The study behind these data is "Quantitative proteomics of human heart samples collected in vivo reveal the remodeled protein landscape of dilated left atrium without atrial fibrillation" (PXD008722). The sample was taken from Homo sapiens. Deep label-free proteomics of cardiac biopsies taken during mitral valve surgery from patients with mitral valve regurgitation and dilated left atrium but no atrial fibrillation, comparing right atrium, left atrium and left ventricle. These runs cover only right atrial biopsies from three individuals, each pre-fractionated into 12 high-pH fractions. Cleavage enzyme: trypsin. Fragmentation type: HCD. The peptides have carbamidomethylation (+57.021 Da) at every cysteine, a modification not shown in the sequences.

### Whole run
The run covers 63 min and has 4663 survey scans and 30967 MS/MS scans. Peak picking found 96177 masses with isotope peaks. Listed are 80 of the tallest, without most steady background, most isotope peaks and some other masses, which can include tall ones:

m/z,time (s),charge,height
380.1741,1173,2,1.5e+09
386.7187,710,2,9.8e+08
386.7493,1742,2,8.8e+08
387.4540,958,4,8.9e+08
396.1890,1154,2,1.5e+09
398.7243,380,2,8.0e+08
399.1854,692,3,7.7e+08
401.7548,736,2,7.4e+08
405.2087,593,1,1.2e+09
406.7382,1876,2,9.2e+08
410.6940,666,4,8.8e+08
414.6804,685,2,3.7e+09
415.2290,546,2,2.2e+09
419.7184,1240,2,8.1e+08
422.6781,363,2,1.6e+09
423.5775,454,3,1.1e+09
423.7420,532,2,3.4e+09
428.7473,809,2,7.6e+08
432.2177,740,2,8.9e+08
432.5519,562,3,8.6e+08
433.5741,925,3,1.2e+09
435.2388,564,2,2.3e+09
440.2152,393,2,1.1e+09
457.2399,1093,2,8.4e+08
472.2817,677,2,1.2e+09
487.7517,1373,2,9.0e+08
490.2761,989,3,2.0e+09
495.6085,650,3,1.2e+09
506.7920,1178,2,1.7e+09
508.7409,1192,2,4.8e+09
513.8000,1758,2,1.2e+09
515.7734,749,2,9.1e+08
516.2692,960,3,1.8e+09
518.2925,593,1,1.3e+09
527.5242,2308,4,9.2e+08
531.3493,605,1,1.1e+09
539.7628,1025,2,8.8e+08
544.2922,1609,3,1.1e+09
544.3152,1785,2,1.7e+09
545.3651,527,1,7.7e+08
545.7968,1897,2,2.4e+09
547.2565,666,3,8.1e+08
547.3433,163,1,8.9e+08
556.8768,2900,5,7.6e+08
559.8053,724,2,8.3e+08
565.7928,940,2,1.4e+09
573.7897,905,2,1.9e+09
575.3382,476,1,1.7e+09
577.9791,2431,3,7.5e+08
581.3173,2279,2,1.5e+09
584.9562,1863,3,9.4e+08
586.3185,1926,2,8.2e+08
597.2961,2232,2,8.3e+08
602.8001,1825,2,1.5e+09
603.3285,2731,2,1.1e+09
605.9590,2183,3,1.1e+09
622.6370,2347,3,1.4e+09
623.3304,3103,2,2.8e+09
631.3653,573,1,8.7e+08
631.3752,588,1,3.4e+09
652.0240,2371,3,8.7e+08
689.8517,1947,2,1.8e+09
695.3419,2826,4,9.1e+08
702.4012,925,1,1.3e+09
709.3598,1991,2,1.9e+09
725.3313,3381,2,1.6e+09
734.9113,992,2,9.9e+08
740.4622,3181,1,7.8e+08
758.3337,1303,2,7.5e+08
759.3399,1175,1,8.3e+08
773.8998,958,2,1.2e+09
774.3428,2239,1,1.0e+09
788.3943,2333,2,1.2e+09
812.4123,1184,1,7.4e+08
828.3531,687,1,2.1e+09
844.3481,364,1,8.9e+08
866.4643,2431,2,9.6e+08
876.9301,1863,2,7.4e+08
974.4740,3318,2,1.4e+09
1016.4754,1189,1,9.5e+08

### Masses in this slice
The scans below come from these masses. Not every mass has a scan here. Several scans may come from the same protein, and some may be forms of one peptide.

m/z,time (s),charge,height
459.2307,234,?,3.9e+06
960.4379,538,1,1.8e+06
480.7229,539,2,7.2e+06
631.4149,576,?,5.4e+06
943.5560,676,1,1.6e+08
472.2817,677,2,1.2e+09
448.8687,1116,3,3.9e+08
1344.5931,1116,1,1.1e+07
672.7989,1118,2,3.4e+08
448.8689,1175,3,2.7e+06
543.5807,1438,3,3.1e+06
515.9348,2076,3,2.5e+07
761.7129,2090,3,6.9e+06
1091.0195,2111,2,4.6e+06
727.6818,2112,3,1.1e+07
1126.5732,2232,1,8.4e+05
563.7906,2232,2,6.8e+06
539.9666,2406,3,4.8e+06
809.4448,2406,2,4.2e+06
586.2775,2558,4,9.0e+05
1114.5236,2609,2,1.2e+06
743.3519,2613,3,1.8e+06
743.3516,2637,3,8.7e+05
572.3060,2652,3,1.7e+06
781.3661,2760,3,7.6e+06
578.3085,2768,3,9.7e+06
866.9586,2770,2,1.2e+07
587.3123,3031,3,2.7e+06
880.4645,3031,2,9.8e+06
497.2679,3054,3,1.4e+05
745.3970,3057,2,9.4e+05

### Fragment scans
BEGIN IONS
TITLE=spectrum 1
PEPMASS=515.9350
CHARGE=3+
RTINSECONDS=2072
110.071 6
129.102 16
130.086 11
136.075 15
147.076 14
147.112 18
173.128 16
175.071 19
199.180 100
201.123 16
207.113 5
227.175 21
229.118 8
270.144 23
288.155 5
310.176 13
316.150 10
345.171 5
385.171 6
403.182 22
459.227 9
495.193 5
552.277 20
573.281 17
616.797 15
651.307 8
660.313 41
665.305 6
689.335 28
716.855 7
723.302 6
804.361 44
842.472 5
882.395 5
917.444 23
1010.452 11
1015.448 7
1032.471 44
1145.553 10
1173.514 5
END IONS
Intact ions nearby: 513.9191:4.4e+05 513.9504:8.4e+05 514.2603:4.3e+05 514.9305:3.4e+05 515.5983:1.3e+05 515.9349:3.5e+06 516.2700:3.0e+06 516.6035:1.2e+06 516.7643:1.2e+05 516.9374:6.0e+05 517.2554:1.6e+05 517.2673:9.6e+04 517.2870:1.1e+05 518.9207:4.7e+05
Assignments: y1 at 147.112, y2 at 310.176, y4 at 552.277, y5 at 689.335, y5++ at 345.171, y6 at 804.361, y7 at 917.444, y7++ at 459.227, y8 at 1032.471, y9 at 1145.553, y9++ at 573.281, y10++ at 616.797, y11++ at 660.313, y12++ at 716.855, b2 at 227.175, y1-H2O at 129.102, y1-NH3 at 130.086, y2-NH3++ at 147.076, y8-NH3 at 1015.448, y11-H2O++ at 651.307, a2 at 199.180, LS-CO internal at 173.128, SS internal at 175.071, LS internal at 201.123, LD internal at 229.118, LSS-H2O internal at 270.144, LSS internal at 288.155, SLD internal at 316.150, SSLD internal at 403.182, DHNQ internal at 495.193, imm(H) at 110.071, imm(Y) at 136.075
ID: LLSSLDIDHNQYK
Match probability: 99%

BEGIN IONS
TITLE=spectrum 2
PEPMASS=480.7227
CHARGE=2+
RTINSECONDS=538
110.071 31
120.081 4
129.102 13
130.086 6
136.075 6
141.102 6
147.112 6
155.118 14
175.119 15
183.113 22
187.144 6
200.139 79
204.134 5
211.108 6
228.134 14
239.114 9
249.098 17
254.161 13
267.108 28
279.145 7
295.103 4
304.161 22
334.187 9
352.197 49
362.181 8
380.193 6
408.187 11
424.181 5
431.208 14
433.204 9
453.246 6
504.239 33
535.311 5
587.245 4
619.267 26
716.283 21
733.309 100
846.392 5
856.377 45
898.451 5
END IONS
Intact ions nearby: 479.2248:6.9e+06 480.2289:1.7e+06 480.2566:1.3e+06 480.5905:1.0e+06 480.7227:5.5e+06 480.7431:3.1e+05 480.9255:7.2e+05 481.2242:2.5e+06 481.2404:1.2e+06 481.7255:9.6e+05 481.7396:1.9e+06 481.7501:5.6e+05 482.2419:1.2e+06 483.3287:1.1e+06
Assignments: y1 at 175.119, y2 at 304.161, y3 at 433.204, y4 at 504.239, y5 at 619.267, y6 at 733.309, y7 at 846.392, b2 at 228.134, y6-NH3 at 716.283, b2-NH3 at 211.108, a2 at 200.139
ID: NLNDAEER
Match probability: 99%

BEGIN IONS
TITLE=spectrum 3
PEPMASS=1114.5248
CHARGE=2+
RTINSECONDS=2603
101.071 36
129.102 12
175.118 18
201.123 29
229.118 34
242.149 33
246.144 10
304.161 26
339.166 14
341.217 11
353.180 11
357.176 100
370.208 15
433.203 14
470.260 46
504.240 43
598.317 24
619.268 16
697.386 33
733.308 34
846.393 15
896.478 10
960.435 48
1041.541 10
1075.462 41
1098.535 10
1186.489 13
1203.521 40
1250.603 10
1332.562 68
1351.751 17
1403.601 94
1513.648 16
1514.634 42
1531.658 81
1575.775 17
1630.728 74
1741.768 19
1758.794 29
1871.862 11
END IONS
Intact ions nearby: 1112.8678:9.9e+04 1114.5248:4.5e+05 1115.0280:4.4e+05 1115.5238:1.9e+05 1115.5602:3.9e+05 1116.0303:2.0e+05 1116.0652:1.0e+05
Against scan 2, the neutral mass is about 1267.60 Da heavier. The peaks in common include scan 2's y1, y2, y3, y4, y5, y6 and y7.
Assignments: y1 at 175.118, y2 at 304.161, y3 at 433.203, y4 at 504.240, y5 at 619.268, y6 at 733.308, y7 at 846.393, y8 at 960.435, y9 at 1075.462, y10 at 1203.521, y11 at 1332.562, y12 at 1403.601, y13 at 1531.658, y14 at 1630.728, y15 at 1758.794, y16 at 1871.862, b2 at 229.118, b3 at 357.176, b4 at 470.260, b5 at 598.317, b6 at 697.386, b8 at 896.478, y10-NH3 at 1186.489, y13-H2O at 1513.648, y13-NH3 at 1514.634, y15-NH3 at 1741.768, b3-H2O at 339.166, b11-H2O at 1250.603, a2 at 201.123, LQ internal at 242.149, LQV internal at 341.217, QLQ internal at 370.208, imm(Q) at 101.071
ID: DLQLQVQAEQDNLNDAEER
Match probability: 99%

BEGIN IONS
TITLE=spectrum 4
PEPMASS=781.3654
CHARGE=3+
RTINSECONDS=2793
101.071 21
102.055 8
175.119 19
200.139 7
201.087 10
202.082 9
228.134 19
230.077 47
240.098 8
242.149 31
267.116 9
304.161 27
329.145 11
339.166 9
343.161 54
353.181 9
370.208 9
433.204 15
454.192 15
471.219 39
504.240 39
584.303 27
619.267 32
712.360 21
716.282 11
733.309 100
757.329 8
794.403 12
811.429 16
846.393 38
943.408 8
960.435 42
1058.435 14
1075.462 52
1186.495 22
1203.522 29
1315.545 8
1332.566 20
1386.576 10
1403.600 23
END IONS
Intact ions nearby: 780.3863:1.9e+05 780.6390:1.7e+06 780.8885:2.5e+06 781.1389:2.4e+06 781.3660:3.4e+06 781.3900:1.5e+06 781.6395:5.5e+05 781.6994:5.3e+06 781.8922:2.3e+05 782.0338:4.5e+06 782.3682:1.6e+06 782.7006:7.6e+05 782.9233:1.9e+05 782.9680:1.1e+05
Against scan 3, the neutral mass is about 114.04 Da heavier. Recurring here: that scan's y5, y6, y7, y8, y9, y10, y11 and y12. Shifted by that mass: scan 3's b2 to 343.161 (b3 here), b3 to 471.219 (b4 here), b4 to 584.303 (b5 here), b5 to 712.360 (b6 here), b6 to 811.429 (b7 here).
Assignments: y1 at 175.119, y2 at 304.161, y3 at 433.204, y4 at 504.240, y5 at 619.267, y6 at 733.309, y7 at 846.393, y8 at 960.435, y9 at 1075.462, y10 at 1203.522, y11 at 1332.566, y12 at 1403.600, b2 at 230.077, b3 at 343.161, b4 at 471.219, b5 at 584.303, b6 at 712.360, b7 at 811.429, y6-NH3 at 716.282, y8-NH3 at 943.408, y9-NH3 at 1058.435, y10-NH3 at 1186.495, y11-NH3 at 1315.545, y12-NH3 at 1386.576, y13-H2O++ at 757.329, b4-NH3 at 454.192, b7-NH3 at 794.403, a2 at 202.082, QV-CO internal at 200.139, AE internal at 201.087, QV internal at 228.134, LQ internal at 242.149, QAE internal at 329.145, QLQ internal at 370.208, imm(Q) at 101.071, imm(E) at 102.055
ID: NDLQLQVQAEQDNLNDAEER
Match probability: 99%

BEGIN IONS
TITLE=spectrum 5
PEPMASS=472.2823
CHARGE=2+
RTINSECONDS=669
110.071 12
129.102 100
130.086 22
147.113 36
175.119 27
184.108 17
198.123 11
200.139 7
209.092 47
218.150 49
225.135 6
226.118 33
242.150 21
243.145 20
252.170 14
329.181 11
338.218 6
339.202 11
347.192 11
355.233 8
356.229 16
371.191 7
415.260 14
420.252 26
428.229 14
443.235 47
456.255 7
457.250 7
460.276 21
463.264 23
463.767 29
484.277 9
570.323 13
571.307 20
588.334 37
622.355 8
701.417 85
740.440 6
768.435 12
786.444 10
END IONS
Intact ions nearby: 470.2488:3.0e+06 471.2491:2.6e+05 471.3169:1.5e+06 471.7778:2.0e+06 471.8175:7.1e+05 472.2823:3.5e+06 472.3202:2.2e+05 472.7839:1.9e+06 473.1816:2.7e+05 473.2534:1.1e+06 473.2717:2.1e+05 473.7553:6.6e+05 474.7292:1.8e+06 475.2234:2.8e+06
Assignments: y1 at 147.113, y2 at 218.150, y3 at 347.192, y4 at 460.276, y5 at 588.334, y6 at 701.417, y7++ at 415.260, b2 at 243.145, b3 at 356.229, y1-H2O at 129.102, y1-NH3 at 130.086, y2-H2O at 200.139, y3-H2O at 329.181, y5-H2O at 570.323, y5-NH3 at 571.307, b2-H2O at 225.135, b2-NH3 at 226.118, b3-H2O at 338.218, b3-NH3 at 339.202, precursor-NH3++ at 463.767, IQ internal at 242.150, IQL internal at 355.233, QLE internal at 371.191, IQLE internal at 484.277
ID: NKIQLEAK
Match probability: 99%

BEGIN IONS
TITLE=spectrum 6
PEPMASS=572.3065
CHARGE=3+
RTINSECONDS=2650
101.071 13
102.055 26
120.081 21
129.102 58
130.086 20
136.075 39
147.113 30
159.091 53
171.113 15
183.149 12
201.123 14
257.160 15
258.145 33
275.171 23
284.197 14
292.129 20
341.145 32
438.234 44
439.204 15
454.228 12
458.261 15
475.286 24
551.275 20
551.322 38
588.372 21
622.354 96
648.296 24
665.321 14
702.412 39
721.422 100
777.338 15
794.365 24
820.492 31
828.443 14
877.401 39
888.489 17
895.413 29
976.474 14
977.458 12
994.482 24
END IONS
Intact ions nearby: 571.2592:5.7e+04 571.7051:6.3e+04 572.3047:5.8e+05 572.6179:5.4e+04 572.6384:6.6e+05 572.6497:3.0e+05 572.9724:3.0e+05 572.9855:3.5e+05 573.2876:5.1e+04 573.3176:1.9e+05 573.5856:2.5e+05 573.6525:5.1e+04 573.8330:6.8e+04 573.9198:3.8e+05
Assignments: y1 at 147.113, y2 at 275.171, y3 at 438.234, y4 at 551.322, y5 at 622.354, y6 at 721.422, y7 at 820.492, b3 at 341.145, b6 at 665.321, b7 at 794.365, b8 at 895.413, b9 at 994.482, y1-H2O at 129.102, y1-NH3 at 130.086, y2-H2O at 257.160, y2-NH3 at 258.145, b6-NH3 at 648.296, b7-NH3 at 777.338, b8-H2O at 877.401, b8-H2O++ at 439.204, b9-H2O at 976.474, b9-NH3 at 977.458, VA internal at 171.113, TV internal at 201.123, VAL internal at 284.197, YQ internal at 292.129, PLNE internal at 454.228, imm(Q) at 101.071, imm(E) at 102.055, imm(Y) at 136.075
ID: N(-nh3)KDPLNETVVALYQK
Match probability: 70%

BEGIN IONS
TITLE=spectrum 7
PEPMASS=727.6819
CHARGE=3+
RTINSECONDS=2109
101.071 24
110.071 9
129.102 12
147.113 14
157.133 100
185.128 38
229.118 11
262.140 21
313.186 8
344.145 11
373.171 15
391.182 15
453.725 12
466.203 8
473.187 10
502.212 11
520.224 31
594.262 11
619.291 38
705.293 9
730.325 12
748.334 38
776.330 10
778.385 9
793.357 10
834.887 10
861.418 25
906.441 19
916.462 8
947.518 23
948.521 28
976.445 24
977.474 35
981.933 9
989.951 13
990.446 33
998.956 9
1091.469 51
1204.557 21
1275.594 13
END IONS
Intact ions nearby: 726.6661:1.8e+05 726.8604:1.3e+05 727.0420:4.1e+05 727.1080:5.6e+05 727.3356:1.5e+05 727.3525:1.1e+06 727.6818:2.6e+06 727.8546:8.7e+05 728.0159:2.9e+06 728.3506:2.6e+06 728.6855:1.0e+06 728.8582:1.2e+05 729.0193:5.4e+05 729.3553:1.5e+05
Assignments: y1 at 147.113, y2 at 262.140, y3 at 391.182, y4 at 520.224, y5 at 619.291, y6 at 748.334, y7 at 861.418, y8 at 976.445, y9 at 1091.469, y10 at 1204.557, y11 at 1275.594, y14++ at 834.887, y17++ at 998.956, b2 at 185.128, b3 at 313.186, b7 at 778.385, b8 at 906.441, b8++ at 453.725, b9 at 977.474, y1-H2O at 129.102, y3-H2O at 373.171, y4-H2O at 502.212, y6-H2O at 730.325, y17-H2O++ at 989.951, y17-NH3++ at 990.446, a2 at 157.133, LD internal at 229.118, LDD internal at 344.145, QEAH internal at 466.203, DDLQ(deam) internal at 473.187, imm(Q) at 101.071, imm(H) at 110.071
ID: ALQEAHQQALDDLQ(deam)VEEDK
Match probability: 99%

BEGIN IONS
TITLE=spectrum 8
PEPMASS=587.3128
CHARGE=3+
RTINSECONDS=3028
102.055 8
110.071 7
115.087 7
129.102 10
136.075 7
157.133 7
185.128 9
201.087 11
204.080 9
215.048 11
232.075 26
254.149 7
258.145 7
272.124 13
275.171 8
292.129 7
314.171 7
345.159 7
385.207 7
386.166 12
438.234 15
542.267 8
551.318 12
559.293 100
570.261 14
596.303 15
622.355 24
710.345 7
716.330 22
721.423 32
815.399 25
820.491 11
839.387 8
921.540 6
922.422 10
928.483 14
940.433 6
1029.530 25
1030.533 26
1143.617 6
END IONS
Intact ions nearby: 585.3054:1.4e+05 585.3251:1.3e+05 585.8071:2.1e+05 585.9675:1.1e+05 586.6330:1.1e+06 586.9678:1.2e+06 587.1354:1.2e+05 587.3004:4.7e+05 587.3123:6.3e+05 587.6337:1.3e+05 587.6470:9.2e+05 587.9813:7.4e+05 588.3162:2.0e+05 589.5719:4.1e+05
Assignments: y2 at 275.171, y3 at 438.234, y4 at 551.318, y5 at 622.355, y6 at 721.423, y7 at 820.491, y8 at 921.540, b2++ at 136.075, b3 at 386.166, b5 at 596.303, b6 at 710.345, b7 at 839.387, b8 at 940.433, y1-H2O at 129.102, y2-NH3 at 258.145, b8-H2O at 922.422, imm(E) at 102.055
ID: (fo)-NKDPLNETVVALYQK
Match probability: 85%

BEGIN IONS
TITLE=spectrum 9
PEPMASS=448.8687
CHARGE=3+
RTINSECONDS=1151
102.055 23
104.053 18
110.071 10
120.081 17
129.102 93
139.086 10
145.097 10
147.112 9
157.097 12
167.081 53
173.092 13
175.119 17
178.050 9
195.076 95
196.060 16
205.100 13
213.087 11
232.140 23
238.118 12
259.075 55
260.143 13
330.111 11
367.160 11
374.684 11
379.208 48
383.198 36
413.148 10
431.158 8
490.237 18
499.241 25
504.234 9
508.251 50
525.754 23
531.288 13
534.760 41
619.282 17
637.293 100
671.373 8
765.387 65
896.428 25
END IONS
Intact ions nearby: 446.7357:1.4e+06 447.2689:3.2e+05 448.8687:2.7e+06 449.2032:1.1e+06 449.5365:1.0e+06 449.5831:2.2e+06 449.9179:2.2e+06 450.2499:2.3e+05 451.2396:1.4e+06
Assignments: y1 at 175.119, y2 at 232.140, y3 at 379.208, y4 at 508.251, y5 at 637.293, y6 at 765.387, y6++ at 383.198, y7 at 896.428, y8++ at 499.241, y9++ at 534.760, y4-H2O at 490.237, y5-H2O at 619.282, y6-NH3++ at 374.684, y9-H2O++ at 525.754, b2-CH4SO at 213.087, b2-H2O at 259.075, b3-H2O at 330.111, b4-H2O at 431.158, a1 at 102.055, AT-CO internal at 145.097, AT internal at 173.092, MK internal at 260.143, imm(M) at 104.053, imm(F) at 120.081
ID: EM(ox)ATMKEEFGR
Match probability: 99%

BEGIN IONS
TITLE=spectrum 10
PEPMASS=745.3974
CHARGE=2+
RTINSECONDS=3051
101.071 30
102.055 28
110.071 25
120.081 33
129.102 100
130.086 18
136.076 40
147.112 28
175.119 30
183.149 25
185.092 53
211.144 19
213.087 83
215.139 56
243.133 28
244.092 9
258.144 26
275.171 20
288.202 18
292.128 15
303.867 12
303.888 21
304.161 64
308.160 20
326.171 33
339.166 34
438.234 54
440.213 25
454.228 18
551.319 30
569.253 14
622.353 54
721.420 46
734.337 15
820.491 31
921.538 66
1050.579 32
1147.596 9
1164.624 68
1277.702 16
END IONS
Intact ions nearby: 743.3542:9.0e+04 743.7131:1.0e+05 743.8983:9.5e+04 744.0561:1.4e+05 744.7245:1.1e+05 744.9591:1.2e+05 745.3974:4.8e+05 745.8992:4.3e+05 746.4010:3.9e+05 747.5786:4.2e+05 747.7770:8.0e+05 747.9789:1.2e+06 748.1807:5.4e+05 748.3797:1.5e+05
Against scan 8, this peptide measures about 270.14 Da lighter. Shared peaks include that scan's y2, y3, y4, y5, y6, y7 and y8. Moved by the same mass: that scan's b5 to 326.171 (b3 here), b6 to 440.213 (b4 here), b7 to 569.253 (b5 here).
Assignments: y1 at 147.112, y2 at 275.171, y3 at 438.234, y4 at 551.319, y5 at 622.353, y6 at 721.420, y7 at 820.491, y8 at 921.538, y9 at 1050.579, y10 at 1164.624, y11 at 1277.702, b2 at 213.087, b3 at 326.171, b4 at 440.213, b5 at 569.253, y1-H2O at 129.102, y1-NH3 at 130.086, y2-NH3 at 258.144, y10-NH3 at 1147.596, b3-H2O at 308.160, a2 at 185.092, PL-CO internal at 183.149, PL internal at 211.144, NE internal at 244.092, YQ internal at 292.128, PLNE internal at 454.228, imm(Q) at 101.071, imm(E) at 102.055, imm(Y) at 136.076
ID: DPLNETVVALYQK
Match probability: 99%

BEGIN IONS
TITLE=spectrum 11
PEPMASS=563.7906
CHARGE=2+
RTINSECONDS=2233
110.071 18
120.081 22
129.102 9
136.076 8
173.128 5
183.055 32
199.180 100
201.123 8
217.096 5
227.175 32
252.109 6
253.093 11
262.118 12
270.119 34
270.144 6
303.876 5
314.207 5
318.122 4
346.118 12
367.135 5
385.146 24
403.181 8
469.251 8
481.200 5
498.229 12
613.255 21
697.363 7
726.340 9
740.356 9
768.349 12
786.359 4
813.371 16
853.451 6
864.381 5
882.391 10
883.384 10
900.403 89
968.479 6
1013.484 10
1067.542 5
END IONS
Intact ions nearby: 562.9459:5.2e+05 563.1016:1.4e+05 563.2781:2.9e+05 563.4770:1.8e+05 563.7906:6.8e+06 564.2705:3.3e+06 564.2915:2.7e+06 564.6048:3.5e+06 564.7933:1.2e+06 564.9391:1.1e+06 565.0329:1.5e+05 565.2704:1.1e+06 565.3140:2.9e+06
Relative to scan 1, the neutral mass is about 419.22 Da lighter. The peaks in common include that scan's b2. Moved by the same mass: scan 1's y5 to 270.119 (y2 here), y6 to 385.146 (y3 here), y7 to 498.229 (y4 here), y8 to 613.255 (y5 here), y9 to 726.340 (y6 here).
Assignments: y2 at 270.119, y3 at 385.146, y4 at 498.229, y5 at 613.255, y6 at 726.340, y7 at 813.371, y8 at 900.403, y9 at 1013.484, b2 at 227.175, b3 at 314.207, y2-H2O at 252.109, y2-NH3 at 253.093, y3-H2O at 367.135, y4-NH3 at 481.200, y8-H2O at 882.391, y8-NH3 at 883.384, a2 at 199.180, LS-CO internal at 173.128, LS internal at 201.123, SSLD internal at 403.181, imm(H) at 110.071
ID: LLSSLDIDHN
Match probability: 99%

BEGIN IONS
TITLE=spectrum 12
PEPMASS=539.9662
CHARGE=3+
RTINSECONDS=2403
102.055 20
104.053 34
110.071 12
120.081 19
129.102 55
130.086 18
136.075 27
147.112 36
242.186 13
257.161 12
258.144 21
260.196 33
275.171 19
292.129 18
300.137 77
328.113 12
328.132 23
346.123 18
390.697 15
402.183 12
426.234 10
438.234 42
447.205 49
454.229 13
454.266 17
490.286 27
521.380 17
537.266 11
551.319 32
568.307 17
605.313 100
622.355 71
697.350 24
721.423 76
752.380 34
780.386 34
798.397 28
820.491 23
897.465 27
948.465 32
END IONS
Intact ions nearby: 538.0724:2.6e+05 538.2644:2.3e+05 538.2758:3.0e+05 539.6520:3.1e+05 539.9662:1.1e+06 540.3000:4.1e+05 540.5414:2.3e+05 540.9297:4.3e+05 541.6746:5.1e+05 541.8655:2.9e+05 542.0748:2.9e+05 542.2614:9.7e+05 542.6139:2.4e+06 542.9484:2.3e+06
Relative to scan 10, the neutral mass is about 128.10 Da heavier. The peaks in common include that scan's y1, y2, y3, y4, y5, y6 and y7. Moved by the same mass: scan 10's b3 to 454.266 (b4 here), b4 to 568.307 (b5 here), b5 to 697.350 (b6 here).
Assignments: y1 at 147.112, y2 at 275.171, y3 at 438.234, y4 at 551.319, y5 at 622.355, y6 at 721.423, y7 at 820.491, b4 at 454.266, b5 at 568.307, b6 at 697.350, b7 at 798.397, b8 at 897.465, y1-H2O at 129.102, y1-NH3 at 130.086, y2-H2O at 257.161, y2-NH3 at 258.144, b7-H2O at 780.386, b7-H2O++ at 390.697, YQ internal at 292.129, PLNE internal at 454.229, imm(E) at 102.055, imm(Y) at 136.075
ID: KDPLNETVVALYQK
Match probability: 99%

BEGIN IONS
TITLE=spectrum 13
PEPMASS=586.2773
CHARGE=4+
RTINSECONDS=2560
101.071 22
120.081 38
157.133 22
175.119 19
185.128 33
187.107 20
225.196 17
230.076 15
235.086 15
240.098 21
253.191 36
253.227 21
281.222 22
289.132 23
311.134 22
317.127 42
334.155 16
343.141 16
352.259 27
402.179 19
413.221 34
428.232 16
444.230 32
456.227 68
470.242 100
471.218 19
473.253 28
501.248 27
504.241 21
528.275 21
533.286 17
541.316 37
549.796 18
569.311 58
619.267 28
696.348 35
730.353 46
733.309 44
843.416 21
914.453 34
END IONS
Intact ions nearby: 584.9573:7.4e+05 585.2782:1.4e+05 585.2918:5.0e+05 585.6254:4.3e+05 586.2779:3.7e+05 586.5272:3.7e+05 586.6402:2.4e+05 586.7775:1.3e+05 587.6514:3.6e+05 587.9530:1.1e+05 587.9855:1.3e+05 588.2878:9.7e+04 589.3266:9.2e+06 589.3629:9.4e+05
The same neutral mass as scan 4, at another charge, but 4 min earlier. Shared peaks include that scan's b2, b4, y1, y4, y5 and y6.
Assignments: y1 at 175.119, y4 at 504.241, y5 at 619.267, y6 at 733.309, b2 at 230.076, b4 at 471.218, imm(Q) at 101.071
ID: NDLQLQVQAEQDNLNDAEER
Match probability: 90%

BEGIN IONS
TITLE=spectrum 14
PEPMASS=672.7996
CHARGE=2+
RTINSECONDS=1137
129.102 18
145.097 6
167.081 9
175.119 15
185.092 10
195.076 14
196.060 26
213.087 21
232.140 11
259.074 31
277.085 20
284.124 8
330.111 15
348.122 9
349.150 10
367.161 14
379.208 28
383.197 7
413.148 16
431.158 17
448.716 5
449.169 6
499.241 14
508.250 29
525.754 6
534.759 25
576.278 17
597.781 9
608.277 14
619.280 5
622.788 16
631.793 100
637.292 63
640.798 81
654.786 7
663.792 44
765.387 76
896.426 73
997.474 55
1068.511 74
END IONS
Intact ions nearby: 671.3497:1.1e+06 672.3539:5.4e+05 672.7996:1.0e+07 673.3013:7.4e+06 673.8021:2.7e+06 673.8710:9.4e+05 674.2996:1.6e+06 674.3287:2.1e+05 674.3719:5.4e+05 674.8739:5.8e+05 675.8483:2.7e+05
Same neutral mass as scan 9, in a different charge state and at about the same time. Shared peaks include that scan's y3, y4, y5, y6, y6++, y7, y8++ and y9++.
Assignments: y1 at 175.119, y2 at 232.140, y3 at 379.208, y4 at 508.250, y5 at 637.292, y6 at 765.387, y6++ at 383.197, y7 at 896.426, y7++ at 448.716, y8 at 997.474, y8++ at 499.241, y9 at 1068.511, y9++ at 534.759, y10++ at 608.277, b2 at 277.085, b3 at 348.122, b4 at 449.169, y5-H2O at 619.280, y9-H2O++ at 525.754, y10-CH4SO++ at 576.278, b2-CH4SO at 213.087, b2-H2O at 259.074, b3-CH4SO at 284.124, b3-H2O at 330.111, b4-H2O at 431.158, precursor-CH4SO++ at 640.798, precursor-H2O++ at 663.792
ID: EM(ox)ATMKEEFGR
Match probability: 99%

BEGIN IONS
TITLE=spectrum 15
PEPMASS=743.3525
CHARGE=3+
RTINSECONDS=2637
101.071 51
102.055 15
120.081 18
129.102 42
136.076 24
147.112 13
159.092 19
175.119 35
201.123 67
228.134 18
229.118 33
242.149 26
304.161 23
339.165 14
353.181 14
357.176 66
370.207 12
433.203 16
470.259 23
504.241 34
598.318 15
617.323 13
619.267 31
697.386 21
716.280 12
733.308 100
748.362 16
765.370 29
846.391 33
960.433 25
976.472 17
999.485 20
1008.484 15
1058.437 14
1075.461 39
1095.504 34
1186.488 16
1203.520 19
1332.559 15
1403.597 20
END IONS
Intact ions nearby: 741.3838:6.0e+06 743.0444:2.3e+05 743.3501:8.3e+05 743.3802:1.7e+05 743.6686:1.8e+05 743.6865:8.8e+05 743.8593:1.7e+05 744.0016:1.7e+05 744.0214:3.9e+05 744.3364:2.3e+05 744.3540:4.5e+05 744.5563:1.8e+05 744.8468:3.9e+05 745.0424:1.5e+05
The same neutral mass as scan 3, in a different charge state. The peaks in common include scan 3's y5, y6, y7, y8, y9, y10, y11 and y12.
Assignments: y1 at 175.119, y2 at 304.161, y3 at 433.203, y4 at 504.241, y5 at 619.267, y6 at 733.308, y7 at 846.391, y8 at 960.433, y9 at 1075.461, y10 at 1203.520, y11 at 1332.559, y12 at 1403.597, b2 at 229.118, b3 at 357.176, b4 at 470.259, b5 at 598.318, b6 at 697.386, y6-NH3 at 716.280, y9-NH3 at 1058.437, y10-NH3 at 1186.488, b3-H2O at 339.165, a2 at 201.123, QV internal at 228.134, LQ internal at 242.149, QLQ internal at 370.207, imm(Q) at 101.071, imm(E) at 102.055
ID: DLQLQVQAEQDNLNDAEER
Match probability: 99%

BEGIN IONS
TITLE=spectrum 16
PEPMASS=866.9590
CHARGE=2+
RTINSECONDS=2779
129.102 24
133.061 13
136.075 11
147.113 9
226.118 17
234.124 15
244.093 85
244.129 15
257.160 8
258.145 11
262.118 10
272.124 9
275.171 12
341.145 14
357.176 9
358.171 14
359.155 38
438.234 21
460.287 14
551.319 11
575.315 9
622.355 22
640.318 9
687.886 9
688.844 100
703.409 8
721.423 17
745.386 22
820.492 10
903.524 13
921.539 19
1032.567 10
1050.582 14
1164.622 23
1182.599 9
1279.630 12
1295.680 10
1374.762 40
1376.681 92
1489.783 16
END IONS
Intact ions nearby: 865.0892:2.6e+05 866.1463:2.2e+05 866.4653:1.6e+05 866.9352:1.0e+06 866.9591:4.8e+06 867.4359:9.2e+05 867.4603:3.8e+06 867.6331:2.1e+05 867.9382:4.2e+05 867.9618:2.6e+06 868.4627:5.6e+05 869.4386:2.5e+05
Relative to scan 8, this peptide measures about 27.01 Da lighter. Recurring here: that scan's y2, y3, y4, y5, y6, y7 and y8. Shifted by that mass: that scan's b3 to 359.155.
Assignments: y1 at 147.113, y2 at 275.171, y3 at 438.234, y4 at 551.319, y5 at 622.355, y6 at 721.423, y7 at 820.492, y8 at 921.539, y9 at 1050.582, y10 at 1164.622, y12 at 1374.762, y12++ at 687.886, y13 at 1489.783, b2 at 244.129, b3 at 359.155, b11 at 1182.599, b12 at 1295.680, y1-H2O at 129.102, y2-H2O at 257.160, y2-NH3 at 258.145, y8-H2O at 903.524, y9-H2O at 1032.567, b2-H2O at 226.118, b3-H2O at 341.145, NE internal at 244.093, LNE internal at 357.176, imm(Y) at 136.075
ID: N(deam)KDPLNETVVALYQK
Match probability: 99%

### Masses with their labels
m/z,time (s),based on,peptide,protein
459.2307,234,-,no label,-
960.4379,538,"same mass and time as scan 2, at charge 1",NLNDAEER,MYH6
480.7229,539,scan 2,NLNDAEER,MYH6
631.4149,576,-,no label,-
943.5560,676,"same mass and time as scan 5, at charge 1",NKIQLEAK,MYH6 (or a close relative)
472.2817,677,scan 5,NKIQLEAK,MYH6 (or a close relative)
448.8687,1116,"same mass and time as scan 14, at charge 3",EM(ox)ATMKEEFGR,MYH6
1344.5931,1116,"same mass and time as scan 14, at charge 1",EM(ox)ATMKEEFGR,MYH6
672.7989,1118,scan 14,EM(ox)ATMKEEFGR,MYH6
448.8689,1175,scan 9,EM(ox)ATMKEEFGR,MYH6
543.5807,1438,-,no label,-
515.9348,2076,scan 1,LLSSLDIDHNQYK,MYH6 (or a close relative)
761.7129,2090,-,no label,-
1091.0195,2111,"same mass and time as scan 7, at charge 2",ALQEAHQQALDDLQ(deam)VEEDK,MYH6
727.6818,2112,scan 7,ALQEAHQQALDDLQ(deam)VEEDK,MYH6
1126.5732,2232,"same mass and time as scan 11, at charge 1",LLSSLDIDHN,MYH6 (or a close relative)
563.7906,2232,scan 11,LLSSLDIDHN,MYH6 (or a close relative)
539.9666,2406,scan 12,KDPLNETVVALYQK,MYH6
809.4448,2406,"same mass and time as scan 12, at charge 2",KDPLNETVVALYQK,MYH6
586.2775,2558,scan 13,NDLQLQVQAEQDNLNDAEER,MYH6
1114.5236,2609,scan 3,DLQLQVQAEQDNLNDAEER,MYH6
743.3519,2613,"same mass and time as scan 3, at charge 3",DLQLQVQAEQDNLNDAEER,MYH6
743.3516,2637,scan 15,DLQLQVQAEQDNLNDAEER,MYH6
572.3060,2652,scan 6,N(-nh3)KDPLNETVVALYQK (uncertain),"MYH6, if the peptide is right"
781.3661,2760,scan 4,NDLQLQVQAEQDNLNDAEER,MYH6
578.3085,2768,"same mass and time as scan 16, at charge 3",N(deam)KDPLNETVVALYQK,MYH6
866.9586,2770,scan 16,N(deam)KDPLNETVVALYQK,MYH6
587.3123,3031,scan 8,(fo)-NKDPLNETVVALYQK,MYH6
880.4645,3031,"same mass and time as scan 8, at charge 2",(fo)-NKDPLNETVVALYQK,MYH6
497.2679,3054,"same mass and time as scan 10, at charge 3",DPLNETVVALYQK,MYH6
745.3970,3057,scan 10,DPLNETVVALYQK,MYH6

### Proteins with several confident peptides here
- Scans 1, 2, 3, 4, 5, 7, 8, 9, 10, 11, 12, 13, 14, 15 and 16: 11 peptides of Myosin-6 (MYH6, P13533). These scans cover residues 598-612, 747-759, 850-860, 887-906, 913-920 and 1000-1018 of its 1939 residues. 3 of the peptides could also come from a close relative. Scan 6 may belong here too.